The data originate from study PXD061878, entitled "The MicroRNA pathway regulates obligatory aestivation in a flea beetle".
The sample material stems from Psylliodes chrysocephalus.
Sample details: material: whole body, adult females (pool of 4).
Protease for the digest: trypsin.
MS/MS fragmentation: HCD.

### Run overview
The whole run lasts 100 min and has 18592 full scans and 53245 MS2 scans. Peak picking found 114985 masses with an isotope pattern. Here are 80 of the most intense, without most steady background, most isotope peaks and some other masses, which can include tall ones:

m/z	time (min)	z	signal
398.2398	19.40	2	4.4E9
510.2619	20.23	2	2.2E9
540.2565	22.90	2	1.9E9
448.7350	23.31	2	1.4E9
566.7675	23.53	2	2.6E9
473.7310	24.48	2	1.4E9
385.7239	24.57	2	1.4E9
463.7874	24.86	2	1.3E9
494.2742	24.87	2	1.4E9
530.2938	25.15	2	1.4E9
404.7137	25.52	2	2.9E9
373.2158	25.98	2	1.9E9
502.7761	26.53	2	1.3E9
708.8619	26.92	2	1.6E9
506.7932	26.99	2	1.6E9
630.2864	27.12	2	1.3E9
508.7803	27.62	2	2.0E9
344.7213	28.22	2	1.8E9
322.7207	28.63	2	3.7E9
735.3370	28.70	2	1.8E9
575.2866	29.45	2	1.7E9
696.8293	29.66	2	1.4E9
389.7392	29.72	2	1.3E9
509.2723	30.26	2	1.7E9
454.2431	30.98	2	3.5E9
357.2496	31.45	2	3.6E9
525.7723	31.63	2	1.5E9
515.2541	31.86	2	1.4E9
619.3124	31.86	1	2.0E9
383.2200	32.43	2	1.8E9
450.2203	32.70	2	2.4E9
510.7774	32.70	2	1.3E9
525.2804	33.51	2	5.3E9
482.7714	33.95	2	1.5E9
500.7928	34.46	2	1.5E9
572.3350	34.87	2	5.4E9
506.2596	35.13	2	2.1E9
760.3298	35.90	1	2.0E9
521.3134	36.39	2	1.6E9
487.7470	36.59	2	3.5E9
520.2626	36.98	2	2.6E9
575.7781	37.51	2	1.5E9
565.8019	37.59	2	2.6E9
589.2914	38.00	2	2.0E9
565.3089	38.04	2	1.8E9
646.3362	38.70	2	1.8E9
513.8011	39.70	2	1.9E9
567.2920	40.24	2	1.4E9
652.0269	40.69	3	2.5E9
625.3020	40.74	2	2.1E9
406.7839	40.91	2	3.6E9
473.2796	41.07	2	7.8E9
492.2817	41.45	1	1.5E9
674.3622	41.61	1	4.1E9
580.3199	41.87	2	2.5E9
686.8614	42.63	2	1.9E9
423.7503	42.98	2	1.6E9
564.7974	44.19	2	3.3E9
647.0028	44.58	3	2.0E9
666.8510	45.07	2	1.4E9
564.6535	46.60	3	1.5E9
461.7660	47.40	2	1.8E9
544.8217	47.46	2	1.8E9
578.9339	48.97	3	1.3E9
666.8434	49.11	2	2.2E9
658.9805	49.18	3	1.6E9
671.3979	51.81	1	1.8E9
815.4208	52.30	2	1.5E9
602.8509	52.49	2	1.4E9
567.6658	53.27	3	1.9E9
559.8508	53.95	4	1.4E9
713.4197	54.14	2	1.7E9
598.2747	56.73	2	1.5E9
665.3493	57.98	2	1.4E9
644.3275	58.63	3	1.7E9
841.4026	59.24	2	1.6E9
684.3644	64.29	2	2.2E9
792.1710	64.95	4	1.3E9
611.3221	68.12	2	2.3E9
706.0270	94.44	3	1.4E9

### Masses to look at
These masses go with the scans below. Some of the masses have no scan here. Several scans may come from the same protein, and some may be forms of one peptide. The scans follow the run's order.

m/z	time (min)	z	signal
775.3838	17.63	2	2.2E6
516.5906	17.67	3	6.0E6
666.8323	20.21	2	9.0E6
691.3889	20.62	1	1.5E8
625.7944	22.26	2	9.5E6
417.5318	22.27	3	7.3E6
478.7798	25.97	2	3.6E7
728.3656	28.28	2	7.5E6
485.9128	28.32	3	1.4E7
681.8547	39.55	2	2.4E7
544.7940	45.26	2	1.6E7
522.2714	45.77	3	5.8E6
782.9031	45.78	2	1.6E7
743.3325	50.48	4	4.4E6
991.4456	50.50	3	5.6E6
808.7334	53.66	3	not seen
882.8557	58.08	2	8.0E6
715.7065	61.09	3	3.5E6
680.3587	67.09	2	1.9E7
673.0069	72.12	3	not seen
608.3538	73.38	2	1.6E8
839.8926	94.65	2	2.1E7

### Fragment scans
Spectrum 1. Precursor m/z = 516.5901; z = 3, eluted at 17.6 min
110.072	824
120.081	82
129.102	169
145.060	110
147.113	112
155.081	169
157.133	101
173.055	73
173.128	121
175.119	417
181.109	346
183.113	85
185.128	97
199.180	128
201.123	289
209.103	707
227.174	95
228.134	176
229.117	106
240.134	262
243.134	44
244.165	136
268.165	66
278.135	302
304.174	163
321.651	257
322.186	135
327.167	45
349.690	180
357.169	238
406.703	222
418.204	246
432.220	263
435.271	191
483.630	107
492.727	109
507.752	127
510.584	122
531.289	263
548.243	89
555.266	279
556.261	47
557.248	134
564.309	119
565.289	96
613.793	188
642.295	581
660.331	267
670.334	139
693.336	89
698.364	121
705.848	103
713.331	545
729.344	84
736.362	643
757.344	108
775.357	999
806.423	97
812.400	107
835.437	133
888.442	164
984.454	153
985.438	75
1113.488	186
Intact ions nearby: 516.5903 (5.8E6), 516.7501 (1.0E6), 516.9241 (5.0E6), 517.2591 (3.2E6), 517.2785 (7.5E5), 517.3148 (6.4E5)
Assigned peaks: 175.119 -> y1 +R, 418.204 -> y3 +QD, 555.266 -> y4 +H, 278.135 -> y4++, 642.295 -> y5 +S, 321.651 -> y5++, 713.331 -> y6 +A, 357.169 -> y6++, 812.400 -> y7 +V, 406.703 -> y7++, 984.454 -> y9 +GD, 492.727 -> y9++, 1113.488 -> y10 +E, 557.248 -> y10++, 613.793 -> y11++ +L, 670.334 -> y12++ +L, 705.848 -> y13++ +A, 209.103 -> b2 +HA, 322.186 -> b3 +L, 435.271 -> b4 +L, 564.309 -> b5 +E, 736.362 -> b7 +GD, 835.437 -> b8 +V, 548.243 -> y10-H2O++, 304.174 -> b3-H2O, 181.109 -> a2, 510.584 -> precursor-H2O+++, 145.060 -> internal GD-CO, 157.133 -> internal AL-CO, 173.055 -> internal GD, 185.128 -> internal AL, 199.180 -> internal LL-CO, 227.174 -> internal LL, 243.134 -> internal LE, 110.072 -> imm(H)
Possible sequences:
* HALLEGDVASHQDR	0.99

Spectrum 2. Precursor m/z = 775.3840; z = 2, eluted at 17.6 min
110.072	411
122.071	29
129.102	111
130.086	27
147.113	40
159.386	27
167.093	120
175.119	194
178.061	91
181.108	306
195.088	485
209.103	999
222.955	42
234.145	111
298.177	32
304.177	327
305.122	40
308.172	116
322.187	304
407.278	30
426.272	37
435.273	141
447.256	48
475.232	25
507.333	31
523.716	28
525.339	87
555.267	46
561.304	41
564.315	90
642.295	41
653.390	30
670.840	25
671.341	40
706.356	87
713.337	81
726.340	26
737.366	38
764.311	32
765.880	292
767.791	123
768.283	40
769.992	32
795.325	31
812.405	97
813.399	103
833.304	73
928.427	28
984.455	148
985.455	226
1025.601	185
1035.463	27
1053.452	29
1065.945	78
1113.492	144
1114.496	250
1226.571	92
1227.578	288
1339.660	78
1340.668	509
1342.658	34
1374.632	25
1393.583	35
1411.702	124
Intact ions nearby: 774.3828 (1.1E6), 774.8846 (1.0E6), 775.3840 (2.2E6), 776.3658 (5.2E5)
Assigned peaks: 175.119 -> y1 +R, 555.267 -> y4 +HQD, 642.295 -> y5 +S, 713.337 -> y6 +A, 812.405 -> y7 +V, 984.455 -> y9 +GD, 1113.492 -> y10 +E, 1226.571 -> y11 +L, 1339.660 -> y12 +L, 209.103 -> b2 +HA, 322.187 -> b3 +L, 435.273 -> b4 +L, 564.315 -> b5 +E, 304.177 -> b3-H2O, 181.108 -> a2, 407.278 -> a4, 110.072 -> imm(H), 985.455 -> y9 iso1, 1114.496 -> y10 iso1, 1227.578 -> y11 iso1, 1340.668 -> y12 iso1
Possible sequences:
* HALLEGDVASHQDR selected as M+2	0.99

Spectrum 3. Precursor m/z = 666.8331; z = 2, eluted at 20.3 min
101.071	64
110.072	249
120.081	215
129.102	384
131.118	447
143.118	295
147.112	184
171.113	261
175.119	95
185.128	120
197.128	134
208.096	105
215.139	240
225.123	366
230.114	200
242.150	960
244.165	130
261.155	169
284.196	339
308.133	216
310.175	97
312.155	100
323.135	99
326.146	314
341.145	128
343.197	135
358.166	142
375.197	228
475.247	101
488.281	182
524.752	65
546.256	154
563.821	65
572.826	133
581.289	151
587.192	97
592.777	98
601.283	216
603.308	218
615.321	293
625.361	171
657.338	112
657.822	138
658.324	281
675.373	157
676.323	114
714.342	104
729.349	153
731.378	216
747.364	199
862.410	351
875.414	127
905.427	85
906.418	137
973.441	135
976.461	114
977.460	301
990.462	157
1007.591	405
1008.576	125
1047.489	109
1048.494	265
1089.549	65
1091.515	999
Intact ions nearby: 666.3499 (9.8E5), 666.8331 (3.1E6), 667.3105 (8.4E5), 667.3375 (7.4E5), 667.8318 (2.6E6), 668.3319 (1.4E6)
Assigned peaks: 147.112 -> y1 +K, 261.155 -> y2 +N, 375.197 -> y3 +N, 488.281 -> y4 +L, 603.308 -> y5 +D, 862.410 -> y7 +MQ, 990.462 -> y8 +Q, 1091.515 -> y9 +T, 546.256 -> y9++, 242.150 -> b2 +IQ, 343.197 -> b3 +T, 129.102 -> y1-H2O, 358.166 -> y3-NH3, 714.342 -> y6-NH3, 973.441 -> y8-NH3, 601.283 -> y10-H2O++, 225.123 -> b2-NH3, 657.822 -> precursor-H2O++, 658.324 -> precursor-NH3++, 230.114 -> internal QT, 101.071 -> imm(Q)
Possible sequences:
* IQTQMQDLNNK	0.99

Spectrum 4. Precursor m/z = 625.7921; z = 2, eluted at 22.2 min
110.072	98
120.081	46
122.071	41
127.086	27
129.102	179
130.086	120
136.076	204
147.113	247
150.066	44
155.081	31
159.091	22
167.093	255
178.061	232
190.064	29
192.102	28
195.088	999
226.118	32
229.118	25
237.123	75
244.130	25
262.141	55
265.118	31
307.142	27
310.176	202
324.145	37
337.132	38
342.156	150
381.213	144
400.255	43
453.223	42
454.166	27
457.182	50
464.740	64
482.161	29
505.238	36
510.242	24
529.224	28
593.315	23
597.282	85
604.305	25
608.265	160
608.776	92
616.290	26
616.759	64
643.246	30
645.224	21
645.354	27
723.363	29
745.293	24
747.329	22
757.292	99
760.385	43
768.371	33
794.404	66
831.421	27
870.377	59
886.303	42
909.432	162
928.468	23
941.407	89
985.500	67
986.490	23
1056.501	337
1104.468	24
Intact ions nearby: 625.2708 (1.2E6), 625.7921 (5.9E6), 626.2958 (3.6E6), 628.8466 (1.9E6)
Assigned peaks: 147.113 -> y1 +K, 310.176 -> y2 +Y, 381.213 -> y3 +A, 723.363 -> y6 +DNI, 794.404 -> y7 +A, 909.432 -> y8 +D, 1056.501 -> y9 +F, 597.282 -> y10++ +H, 195.088 -> b2 +GH, 342.156 -> b3 +F, 457.182 -> b4 +D, 643.246 -> b6 +AD, 757.292 -> b7 +N, 870.377 -> b8 +I, 941.407 -> b9 +A, 1104.468 -> b10 +Y, 129.102 -> y1-H2O, 130.086 -> y1-NH3, 324.145 -> b3-H2O, 167.093 -> a2, 110.072 -> imm(H), 120.081 -> imm(F), 136.076 -> imm(Y)
Possible sequences:
* GHFDADNIAYK	0.99
Probably mixed in: YTGPADAADIQK (2+, m/z 625.31): 265.118 -> b2, 645.354 -> y6, 747.329 -> b8, 760.385 -> y7, 831.421 -> y8, 928.468 -> y9, 985.500 -> y10

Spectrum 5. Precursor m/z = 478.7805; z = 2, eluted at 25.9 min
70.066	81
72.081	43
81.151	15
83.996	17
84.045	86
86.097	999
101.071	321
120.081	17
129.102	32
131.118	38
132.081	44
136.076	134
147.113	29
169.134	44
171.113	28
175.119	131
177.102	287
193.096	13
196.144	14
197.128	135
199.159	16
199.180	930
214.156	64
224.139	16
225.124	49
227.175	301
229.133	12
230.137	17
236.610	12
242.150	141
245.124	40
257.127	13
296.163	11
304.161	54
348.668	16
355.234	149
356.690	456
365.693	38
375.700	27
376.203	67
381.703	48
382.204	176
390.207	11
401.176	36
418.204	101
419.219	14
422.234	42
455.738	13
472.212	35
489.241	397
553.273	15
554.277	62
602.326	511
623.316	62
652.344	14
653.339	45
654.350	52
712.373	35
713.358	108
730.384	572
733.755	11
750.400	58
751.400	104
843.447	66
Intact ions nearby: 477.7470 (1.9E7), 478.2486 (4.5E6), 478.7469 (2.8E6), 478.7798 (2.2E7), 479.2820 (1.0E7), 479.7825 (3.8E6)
Assigned peaks: 175.119 -> y1 +R, 304.161 -> y2 +E, 418.204 -> y3 +N, 489.241 -> y4 +A, 245.124 -> y4++, 602.326 -> y5 +L, 730.384 -> y6 +Q, 365.693 -> y6++, 422.234 -> y7++ +L, 227.175 -> b2 +LL, 355.234 -> b3 +Q, 401.176 -> y3-NH3, 472.212 -> y4-NH3, 236.610 -> y4-NH3++, 712.373 -> y6-H2O, 713.358 -> y6-NH3, 356.690 -> y6-H2O++, 199.180 -> a2, 214.156 -> internal LQ-CO, 242.150 -> internal LQ, 84.045 -> imm(E-H2O), 86.097 -> imm(L/I), 101.071 -> imm(Q)
Possible sequences:
* LLQLANER	0.99

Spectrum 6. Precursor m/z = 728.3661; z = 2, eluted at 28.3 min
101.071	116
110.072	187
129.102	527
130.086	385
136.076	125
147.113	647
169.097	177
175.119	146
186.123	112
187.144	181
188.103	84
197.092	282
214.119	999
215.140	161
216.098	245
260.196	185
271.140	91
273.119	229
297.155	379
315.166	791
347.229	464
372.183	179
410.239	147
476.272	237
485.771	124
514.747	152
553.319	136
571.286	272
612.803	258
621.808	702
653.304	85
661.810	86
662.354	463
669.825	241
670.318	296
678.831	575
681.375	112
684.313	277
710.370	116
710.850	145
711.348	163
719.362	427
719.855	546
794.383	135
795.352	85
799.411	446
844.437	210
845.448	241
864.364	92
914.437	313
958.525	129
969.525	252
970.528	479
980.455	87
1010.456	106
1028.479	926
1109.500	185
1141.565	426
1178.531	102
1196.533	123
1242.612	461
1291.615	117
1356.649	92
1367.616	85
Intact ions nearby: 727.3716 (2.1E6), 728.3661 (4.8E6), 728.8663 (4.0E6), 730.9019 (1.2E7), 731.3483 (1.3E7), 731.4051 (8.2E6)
Assigned peaks: 147.113 -> y1 +K, 260.196 -> y2 +L, 347.229 -> y3 +S, 476.272 -> y4 +E, 662.354 -> y5 +W, 799.411 -> y6 +H, 914.437 -> y7 +D, 1028.479 -> y8 +N, 514.747 -> y8++, 1141.565 -> y9 +L, 571.286 -> y9++, 1242.612 -> y10 +T, 621.808 -> y10++, 1356.649 -> y11 +N, 678.831 -> y11++, 214.119 -> b2 +VN, 315.166 -> b3 +T, 794.383 -> b7, 980.455 -> b8 +W, 1109.500 -> b9 +E, 1196.533 -> b10 +S, 129.102 -> y1-H2O, 130.086 -> y1-NH3, 612.803 -> y10-H2O++, 669.825 -> y11-H2O++, 670.318 -> y11-NH3++, 197.092 -> b2-NH3, 297.155 -> b3-H2O, 410.239 -> b4-H2O, 1178.531 -> b10-H2O, 1291.615 -> b11-H2O, 186.123 -> a2, 719.362 -> precursor-H2O++, 719.855 -> precursor-NH3++, 187.144 -> internal TL-CO, 188.103 -> internal NT-CO, 215.140 -> internal TL, 216.098 -> internal NT, 110.072 -> imm(H)
Possible sequences:
* VNTLNDHWESLK	0.99

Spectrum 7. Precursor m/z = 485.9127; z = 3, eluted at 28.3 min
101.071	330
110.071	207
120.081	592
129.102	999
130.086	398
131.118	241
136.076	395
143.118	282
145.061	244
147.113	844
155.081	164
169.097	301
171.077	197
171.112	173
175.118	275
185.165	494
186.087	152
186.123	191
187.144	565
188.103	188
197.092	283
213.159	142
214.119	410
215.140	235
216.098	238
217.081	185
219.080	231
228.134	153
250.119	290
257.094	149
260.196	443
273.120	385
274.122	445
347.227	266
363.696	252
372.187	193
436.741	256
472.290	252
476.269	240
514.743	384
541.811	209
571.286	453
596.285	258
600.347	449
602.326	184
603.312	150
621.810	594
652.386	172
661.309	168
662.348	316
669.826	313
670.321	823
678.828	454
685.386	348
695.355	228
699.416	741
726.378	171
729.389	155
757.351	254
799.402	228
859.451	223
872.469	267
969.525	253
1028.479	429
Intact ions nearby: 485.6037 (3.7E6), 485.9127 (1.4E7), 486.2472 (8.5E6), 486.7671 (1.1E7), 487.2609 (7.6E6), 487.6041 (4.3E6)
Same neutral mass as scan 6, at another charge and at about the same time. Recurring here: scan 6's y4, y5, y6, y8, y8++, y9++, y10++ and y11++.
Assigned peaks: 147.113 -> y1 +K, 260.196 -> y2 +L, 347.227 -> y3 +S, 476.269 -> y4 +E, 662.348 -> y5 +W, 799.402 -> y6 +H, 1028.479 -> y8 +ND, 514.743 -> y8++, 571.286 -> y9++ +L, 621.810 -> y10++ +T, 678.828 -> y11++ +N, 214.119 -> b2 +VN, 129.102 -> y1-H2O, 130.086 -> y1-NH3, 669.826 -> y11-H2O++, 670.321 -> y11-NH3++, 197.092 -> b2-NH3, 186.123 -> a2, 110.071 -> imm(H)
Possible sequences:
* VNTLNDHWESLK	0.99
Probably mixed in: SGQVIPGYGHAVLR (3+, m/z 485.27): 145.061 -> b2, 175.118 -> y1, 273.120 -> b3, 372.187 -> b4, 652.386 -> y6, 872.469 -> y8, 969.525 -> y9

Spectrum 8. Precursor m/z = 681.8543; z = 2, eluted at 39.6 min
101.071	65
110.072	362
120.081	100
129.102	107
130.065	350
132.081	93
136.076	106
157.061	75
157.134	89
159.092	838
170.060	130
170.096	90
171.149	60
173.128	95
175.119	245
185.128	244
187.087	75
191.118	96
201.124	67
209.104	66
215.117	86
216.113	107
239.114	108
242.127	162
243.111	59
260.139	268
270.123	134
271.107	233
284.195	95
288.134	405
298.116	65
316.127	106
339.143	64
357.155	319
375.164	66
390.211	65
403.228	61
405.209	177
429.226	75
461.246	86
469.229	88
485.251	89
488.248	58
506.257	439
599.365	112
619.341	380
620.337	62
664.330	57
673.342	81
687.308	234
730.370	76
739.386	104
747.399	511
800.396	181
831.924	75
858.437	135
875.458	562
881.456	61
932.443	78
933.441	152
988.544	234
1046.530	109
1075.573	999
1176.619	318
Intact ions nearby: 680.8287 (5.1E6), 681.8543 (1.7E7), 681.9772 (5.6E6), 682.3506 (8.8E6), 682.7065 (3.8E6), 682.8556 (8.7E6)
Assigned peaks: 175.119 -> y1 +R, 405.209 -> y3 +TE, 506.257 -> y4 +T, 619.341 -> y5 +L, 747.399 -> y6 +Q, 875.458 -> y7 +Q, 988.544 -> y8 +L, 1075.573 -> y9 +S, 1176.619 -> y10 +T, 288.134 -> b2 +WT, 375.164 -> b3 +S, 488.248 -> b4 +L, 730.370 -> y6-NH3, 858.437 -> y7-NH3, 429.226 -> y7-H2O++, 270.123 -> b2-H2O, 357.155 -> b3-H2O, 260.139 -> a2, 673.342 -> precursor-NH3++, 173.128 -> internal SL-CO, 201.124 -> internal SL, 101.071 -> imm(Q), 159.092 -> imm(W)
Possible sequences:
* WTSLQQLTTER	0.99

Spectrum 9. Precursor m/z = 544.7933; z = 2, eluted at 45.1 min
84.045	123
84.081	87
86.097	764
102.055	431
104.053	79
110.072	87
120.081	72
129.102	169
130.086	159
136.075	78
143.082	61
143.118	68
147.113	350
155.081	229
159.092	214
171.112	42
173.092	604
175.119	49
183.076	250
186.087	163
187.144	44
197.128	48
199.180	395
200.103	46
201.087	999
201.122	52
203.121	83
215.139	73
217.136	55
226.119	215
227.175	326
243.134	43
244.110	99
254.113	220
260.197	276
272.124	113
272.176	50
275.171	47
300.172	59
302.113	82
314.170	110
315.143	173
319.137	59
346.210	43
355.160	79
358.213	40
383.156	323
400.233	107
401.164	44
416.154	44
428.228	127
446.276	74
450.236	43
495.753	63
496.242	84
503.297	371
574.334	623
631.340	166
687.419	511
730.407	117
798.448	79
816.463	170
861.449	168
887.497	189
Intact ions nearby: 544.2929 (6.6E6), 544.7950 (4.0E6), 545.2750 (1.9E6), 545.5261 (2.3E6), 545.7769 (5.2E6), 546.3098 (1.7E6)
Assigned peaks: 147.113 -> y1 +K, 260.197 -> y2 +I, 446.276 -> y3 +W, 503.297 -> y4 +G, 574.334 -> y5 +A, 687.419 -> y6 +L, 816.463 -> y7 +E, 887.497 -> y8 +A, 201.087 -> b2 +EA, 272.124 -> b3 +A, 401.164 -> b4 +E, 129.102 -> y1-H2O, 130.086 -> y1-NH3, 798.448 -> y7-H2O, 183.076 -> b2-H2O, 254.113 -> b3-H2O, 383.156 -> b4-H2O, 496.242 -> b5-H2O, 102.055 -> a1, 173.092 -> a2, 143.082 -> internal AA, 215.139 -> internal EL-CO, 243.134 -> internal EL, 244.110 -> internal GW, 272.176 -> internal WI-CO, 300.172 -> internal WI, 314.170 -> internal AEL, 315.143 -> internal AGW, 428.228 -> internal LAGW, 84.045 -> imm(E-H2O), 84.081 -> imm(K-NH3), 86.097 -> imm(L/I), 159.092 -> imm(W)
Possible sequences:
* EAAELAGWIK selected as M+1	0.99

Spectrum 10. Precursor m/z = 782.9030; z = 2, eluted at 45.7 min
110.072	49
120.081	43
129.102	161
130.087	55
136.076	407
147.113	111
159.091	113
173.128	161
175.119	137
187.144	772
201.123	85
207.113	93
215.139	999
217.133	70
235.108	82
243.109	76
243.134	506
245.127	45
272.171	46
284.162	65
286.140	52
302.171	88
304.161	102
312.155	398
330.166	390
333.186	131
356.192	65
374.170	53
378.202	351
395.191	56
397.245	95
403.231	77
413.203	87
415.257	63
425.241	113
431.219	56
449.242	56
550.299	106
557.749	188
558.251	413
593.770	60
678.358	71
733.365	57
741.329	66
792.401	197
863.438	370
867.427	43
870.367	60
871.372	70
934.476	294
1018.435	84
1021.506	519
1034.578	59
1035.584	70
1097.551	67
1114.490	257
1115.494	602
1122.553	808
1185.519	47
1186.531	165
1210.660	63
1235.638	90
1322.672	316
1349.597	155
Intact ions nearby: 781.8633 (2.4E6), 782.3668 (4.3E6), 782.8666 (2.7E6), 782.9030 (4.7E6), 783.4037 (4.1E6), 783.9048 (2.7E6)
Assigned peaks: 175.119 -> y1 +R, 304.161 -> y2 +E, 403.231 -> y3 +V, 550.299 -> y4 +F, 678.358 -> y5 +Q, 792.401 -> y6 +N, 863.438 -> y7 +A, 934.476 -> y8 +A, 1021.506 -> y9 +S, 1122.553 -> y10 +T, 1235.638 -> y11 +I, 1322.672 -> y12 +S, 243.134 -> b2 +IE, 330.166 -> b3 +S, 312.155 -> b3-H2O, 425.241 -> b4-H2O, 215.139 -> a2, 302.171 -> a3, 173.128 -> internal SI-CO, 201.123 -> internal SI, 243.109 -> internal NQ, 120.081 -> imm(F)
Possible sequences:
* IESITSAANQFVER	0.99

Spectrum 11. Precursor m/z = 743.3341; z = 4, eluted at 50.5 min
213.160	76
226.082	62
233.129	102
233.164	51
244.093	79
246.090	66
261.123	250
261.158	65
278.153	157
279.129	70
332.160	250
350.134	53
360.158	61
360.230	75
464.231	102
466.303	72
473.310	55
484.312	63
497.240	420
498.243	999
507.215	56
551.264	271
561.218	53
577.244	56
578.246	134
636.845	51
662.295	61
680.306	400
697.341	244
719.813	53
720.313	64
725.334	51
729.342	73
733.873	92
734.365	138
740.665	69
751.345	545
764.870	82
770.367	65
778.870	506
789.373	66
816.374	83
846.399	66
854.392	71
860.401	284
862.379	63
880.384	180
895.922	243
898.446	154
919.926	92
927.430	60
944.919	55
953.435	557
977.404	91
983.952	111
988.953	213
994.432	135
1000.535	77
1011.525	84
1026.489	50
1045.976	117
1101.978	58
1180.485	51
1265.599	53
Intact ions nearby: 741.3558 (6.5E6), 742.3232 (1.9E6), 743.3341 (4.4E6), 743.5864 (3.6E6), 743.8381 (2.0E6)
Assigned peaks: 278.153 -> y2 +MK, 464.231 -> y3 +W, 551.264 -> y4 +S, 680.306 -> y5 +E, 751.345 -> y6 +A, 880.384 -> y7 +E, 994.432 -> y8 +N, 1180.485 -> y10 +DA, 729.342 -> b6, 816.374 -> b7 +S, 1265.599 -> b11, 697.341 -> b12++ +Q, 778.870 -> b13++ +Y, 860.401 -> b14++ +Y, 895.922 -> b15++ +A, 953.435 -> b16++ +D, 988.953 -> b17++ +A, 1045.976 -> b18++ +N, 740.665 -> b19+++ +E, 261.123 -> y2-NH3, 662.295 -> y5-H2O, 862.379 -> y7-H2O, 977.404 -> y8-NH3, 770.367 -> b13-NH3++, 944.919 -> b16-NH3++, 1101.978 -> b19-NH3++, 244.093 -> internal QD, 350.134 -> internal YAD
Possible sequences:
* KQDLEDSLQAHQYYADANEAESWMK	0.99

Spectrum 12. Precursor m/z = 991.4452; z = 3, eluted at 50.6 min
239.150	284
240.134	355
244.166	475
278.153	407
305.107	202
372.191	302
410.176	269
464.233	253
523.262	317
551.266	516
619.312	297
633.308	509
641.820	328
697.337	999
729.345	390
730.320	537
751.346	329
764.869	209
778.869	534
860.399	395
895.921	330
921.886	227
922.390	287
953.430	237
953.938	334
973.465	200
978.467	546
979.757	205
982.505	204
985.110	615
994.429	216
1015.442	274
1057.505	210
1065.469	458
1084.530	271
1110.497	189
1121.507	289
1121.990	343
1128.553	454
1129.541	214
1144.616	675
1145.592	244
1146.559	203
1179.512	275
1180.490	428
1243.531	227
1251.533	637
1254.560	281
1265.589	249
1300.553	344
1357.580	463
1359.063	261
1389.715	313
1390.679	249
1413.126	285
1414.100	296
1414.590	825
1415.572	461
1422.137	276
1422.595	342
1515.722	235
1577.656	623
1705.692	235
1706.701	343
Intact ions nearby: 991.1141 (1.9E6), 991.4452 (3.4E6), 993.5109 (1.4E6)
Assigned peaks: 278.153 -> y2 +MK, 464.233 -> y3 +W, 551.266 -> y4 +S, 751.346 -> y6 +AE, 994.429 -> y8 +NE, 1065.469 -> y9 +A, 1180.490 -> y10 +D, 1251.533 -> y11 +A, 1414.590 -> y12 +Y, 1577.656 -> y13 +Y, 1705.692 -> y14 +Q, 921.886 -> y15++ +H, 1121.507 -> y19++, 1243.531 -> y21++ +ED, 1357.580 -> y23++ +DL, 372.191 -> b3 +KQD, 729.345 -> b6 +LED, 1057.505 -> b9 +SLQ, 1128.553 -> b10 +A, 1265.589 -> b11 +H, 633.308 -> b11++, 697.337 -> b12++ +Q, 778.869 -> b13++ +Y, 860.399 -> b14++ +Y, 895.921 -> b15++ +A, 953.430 -> b16++ +D, 1110.497 -> b19++ +ANE, 1413.126 -> y24-NH3++, 239.150 -> b2-H2O, 240.134 -> b2-NH3, 985.110 -> precursor-NH3+++, 922.390 -> y15++ iso1, 953.938 -> b16++ iso1, 1706.701 -> y14 iso1
Possible sequences:
* KQDLEDSLQAHQYYADANEAESWMK selected as M+2	0.99

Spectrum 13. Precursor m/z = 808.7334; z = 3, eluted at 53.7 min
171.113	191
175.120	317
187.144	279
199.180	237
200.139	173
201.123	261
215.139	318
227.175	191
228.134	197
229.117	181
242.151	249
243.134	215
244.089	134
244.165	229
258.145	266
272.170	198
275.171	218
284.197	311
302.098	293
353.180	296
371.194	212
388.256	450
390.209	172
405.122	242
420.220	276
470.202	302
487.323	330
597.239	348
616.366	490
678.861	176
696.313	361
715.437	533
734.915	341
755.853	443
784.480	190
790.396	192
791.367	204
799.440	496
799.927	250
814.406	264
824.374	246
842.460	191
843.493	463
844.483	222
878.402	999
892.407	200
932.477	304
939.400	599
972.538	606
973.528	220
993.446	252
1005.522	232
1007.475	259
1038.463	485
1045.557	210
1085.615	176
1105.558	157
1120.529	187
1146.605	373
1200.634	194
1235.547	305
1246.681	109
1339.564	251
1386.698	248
Assigned peaks: 275.171 -> y2 +QK, 388.256 -> y3 +L, 487.323 -> y4 +V, 244.165 -> y4++, 616.366 -> y5 +E, 715.437 -> y6 +V, 843.493 -> y7 +Q, 972.538 -> y8 +E, 1085.615 -> y9 +L, 1200.634 -> y10 +D, 1386.698 -> y12 +GE, 597.239 -> b5, 696.313 -> b6 +V, 824.374 -> b7 +Q, 939.400 -> b8 +D, 470.202 -> b8++, 1038.463 -> b9 +V, 1339.564 -> b12 +GED, 258.145 -> y2-NH3, 302.098 -> internal GED, 353.180 -> internal LEQ-H2O, 371.194 -> internal LEQ
Possible sequences:
* EMHAQVQDVGEDLEQVEVLQK	0.90

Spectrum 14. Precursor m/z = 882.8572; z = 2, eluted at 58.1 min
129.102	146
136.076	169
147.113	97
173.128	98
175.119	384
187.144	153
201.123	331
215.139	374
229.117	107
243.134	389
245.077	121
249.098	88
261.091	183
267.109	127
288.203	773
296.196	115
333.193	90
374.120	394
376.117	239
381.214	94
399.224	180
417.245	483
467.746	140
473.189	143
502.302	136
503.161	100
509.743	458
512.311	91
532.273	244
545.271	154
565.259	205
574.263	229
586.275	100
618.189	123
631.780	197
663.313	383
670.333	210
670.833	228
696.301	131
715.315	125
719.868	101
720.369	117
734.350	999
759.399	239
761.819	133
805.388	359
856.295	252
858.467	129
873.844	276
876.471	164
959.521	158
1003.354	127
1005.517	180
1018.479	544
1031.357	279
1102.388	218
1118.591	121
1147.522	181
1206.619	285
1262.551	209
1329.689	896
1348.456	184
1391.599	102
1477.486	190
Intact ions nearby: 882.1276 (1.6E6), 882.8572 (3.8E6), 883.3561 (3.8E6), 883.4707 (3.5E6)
Assigned peaks: 175.119 -> y1 +R, 288.203 -> y2 +I, 417.245 -> y3 +E, 532.273 -> y4 +D, 663.313 -> y5 +M, 734.350 -> y6 +A, 1018.479 -> y8 +HF, 509.743 -> y8++, 1147.522 -> y9 +E, 574.263 -> y9++, 1262.551 -> y10 +D, 631.780 -> y10++, 1391.599 -> y11 +E, 696.301 -> y11++, 761.819 -> y12++ +M, 374.120 -> b3 +[Gln->pyro-Glu]-QMM, 503.161 -> b4 +E, 618.189 -> b5 +D, 1031.357 -> b8 +EHF, 1102.388 -> b9 +A, 1348.456 -> b11 +MD, 565.259 -> y9-H2O++, 873.844 -> precursor-H2O++, 215.139 -> internal EI-CO, 243.134 -> internal EI, 245.077 -> internal ED, 249.098 -> internal EH-H2O, 261.091 -> internal ME, 267.109 -> internal EH, 376.117 -> internal MED
Possible sequences:
* [Gln->pyro-Glu]-QMMEDEHFAMDEIR	0.99

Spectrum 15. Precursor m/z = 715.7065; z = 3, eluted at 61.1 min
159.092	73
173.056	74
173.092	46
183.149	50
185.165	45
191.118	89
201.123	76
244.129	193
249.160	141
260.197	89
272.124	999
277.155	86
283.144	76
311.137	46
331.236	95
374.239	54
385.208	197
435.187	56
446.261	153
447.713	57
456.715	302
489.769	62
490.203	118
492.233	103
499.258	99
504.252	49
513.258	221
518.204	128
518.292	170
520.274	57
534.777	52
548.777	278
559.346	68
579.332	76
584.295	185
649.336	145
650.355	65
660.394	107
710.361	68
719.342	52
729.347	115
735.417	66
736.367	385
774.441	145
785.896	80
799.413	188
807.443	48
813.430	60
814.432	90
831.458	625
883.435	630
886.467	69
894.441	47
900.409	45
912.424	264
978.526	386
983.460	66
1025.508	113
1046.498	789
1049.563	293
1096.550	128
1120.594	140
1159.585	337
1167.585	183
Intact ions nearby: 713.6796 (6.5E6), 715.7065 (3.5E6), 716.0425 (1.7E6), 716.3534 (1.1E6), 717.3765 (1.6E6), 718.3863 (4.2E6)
Assigned peaks: 260.197 -> y2 +LK, 331.236 -> y3 +A, 446.261 -> y4 +D, 559.346 -> y5 +I, 660.394 -> y6 +T, 774.441 -> y7 +N, 831.458 -> y8 +G, 978.526 -> y9 +F, 489.769 -> y9++, 1049.563 -> y10 +A, 1120.594 -> y11 +A, 710.361 -> b6, 912.424 -> b8 +SD, 456.715 -> b8++, 1025.508 -> b9 +L, 513.258 -> b9++, 1096.550 -> b10 +A, 548.777 -> b10++, 1167.585 -> b11 +A, 584.295 -> b11++, 814.432 -> y8-NH3, 447.713 -> b8-H2O++, 504.252 -> b9-H2O++
Possible sequences:
* KHEALMSDLAAFGNTIDALK	0.99

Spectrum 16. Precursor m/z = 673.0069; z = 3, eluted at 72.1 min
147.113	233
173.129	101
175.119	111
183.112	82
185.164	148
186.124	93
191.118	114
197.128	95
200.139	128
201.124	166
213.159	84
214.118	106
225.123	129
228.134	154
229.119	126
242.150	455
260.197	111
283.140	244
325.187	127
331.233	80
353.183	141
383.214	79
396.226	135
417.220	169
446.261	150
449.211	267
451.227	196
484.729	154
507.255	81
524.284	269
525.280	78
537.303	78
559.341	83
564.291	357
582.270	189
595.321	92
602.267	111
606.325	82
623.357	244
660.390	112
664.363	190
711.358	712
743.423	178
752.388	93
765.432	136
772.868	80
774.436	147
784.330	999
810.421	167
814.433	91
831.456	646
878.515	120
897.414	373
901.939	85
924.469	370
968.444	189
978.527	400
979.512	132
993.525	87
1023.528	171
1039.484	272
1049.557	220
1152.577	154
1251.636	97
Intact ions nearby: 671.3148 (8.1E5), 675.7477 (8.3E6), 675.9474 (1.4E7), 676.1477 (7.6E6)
Relative to scan 15, the neutral mass is about 128.10 Da lighter. The peaks in common include scan 15's y3, y4, y5, y6, y7, y8, y9 and y10. Moved by the same mass, divided by the ion's charge: that scan's b6 to 582.270 (b5 here), b8 to 784.330 (b7 here), b9 to 897.414 (b8 here), b9++ to 449.211 (b8++ here), b10 to 968.444 (b9 here).
Assigned peaks: 147.113 -> y1 +K, 260.197 -> y2 +L, 331.233 -> y3 +A, 446.261 -> y4 +D, 559.341 -> y5 +I, 660.390 -> y6 +T, 774.436 -> y7 +N, 831.456 -> y8 +G, 978.527 -> y9 +F, 1049.557 -> y10 +A, 525.280 -> y10++, 451.227 -> b4, 582.270 -> b5 +M, 784.330 -> b7 +SD, 897.414 -> b8 +L, 449.211 -> b8++, 968.444 -> b9 +A, 484.729 -> b9++, 1039.484 -> b10 +A, 814.433 -> y8-NH3, 201.124 -> internal DL-CO, 229.119 -> internal DL
Possible sequences:
* HEALMSDLAAFGNTIDALK	0.99

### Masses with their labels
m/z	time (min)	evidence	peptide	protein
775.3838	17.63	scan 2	HALLEGDVASHQDR selected as M+2	Spectrin alpha chain (A0A9P0G8J2)
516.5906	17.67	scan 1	HALLEGDVASHQDR	Spectrin alpha chain (A0A9P0G8J2)
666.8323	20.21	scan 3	IQTQMQDLNNK	Spectrin alpha chain (A0A9P0G8J2)
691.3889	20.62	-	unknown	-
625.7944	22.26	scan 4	GHFDADNIAYK	Spectrin alpha chain (A0A9P0G8J2)
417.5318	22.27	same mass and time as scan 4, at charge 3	GHFDADNIAYK	Spectrin alpha chain (A0A9P0G8J2)
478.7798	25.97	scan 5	LLQLANER	Spectrin alpha chain (A0A9P0G8J2)
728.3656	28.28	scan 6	VNTLNDHWESLK	Spectrin alpha chain (A0A9P0G8J2)
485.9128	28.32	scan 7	VNTLNDHWESLK	Spectrin alpha chain (A0A9P0G8J2)
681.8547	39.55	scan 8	WTSLQQLTTER	Spectrin alpha chain (A0A9P0G8J2)
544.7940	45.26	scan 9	EAAELAGWIK selected as M+1	Spectrin alpha chain (A0A9P0G8J2)
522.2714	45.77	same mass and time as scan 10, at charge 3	IESITSAANQFVER	Spectrin alpha chain (A0A9P0G8J2)
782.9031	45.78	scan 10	IESITSAANQFVER	Spectrin alpha chain (A0A9P0G8J2)
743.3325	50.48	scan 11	KQDLEDSLQAHQYYADANEAESWMK	Spectrin alpha chain (A0A9P0G8J2)
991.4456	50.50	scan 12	KQDLEDSLQAHQYYADANEAESWMK selected as M+2	Spectrin alpha chain (A0A9P0G8J2)
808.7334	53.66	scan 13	EMHAQVQDVGEDLEQVEVLQK	Spectrin alpha chain (A0A9P0G8J2)
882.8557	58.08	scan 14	[Gln->pyro-Glu]-QMMEDEHFAMDEIR	Spectrin alpha chain (A0A9P0G8J2)
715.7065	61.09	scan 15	KHEALMSDLAAFGNTIDALK	Spectrin alpha chain (A0A9P0G8J2)
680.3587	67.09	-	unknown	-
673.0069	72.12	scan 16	HEALMSDLAAFGNTIDALK	Spectrin alpha chain (A0A9P0G8J2)
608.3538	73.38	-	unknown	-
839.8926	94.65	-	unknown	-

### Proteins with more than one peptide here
- Scans 1, 2, 3, 4, 5, 6, 7, 8, 9, 10, 11, 12, 13, 14, 15 and 16: 13 peptides of Spectrin alpha chain (PSYICH_LOCUS6512, A0A9P0G8J2). These scans cover residues 724-762, 853-866, 869-880, 887-911, 935-954, 1059-1066, 1082-1091, 1094-1114 and 1152-1173 of its 2415 residues.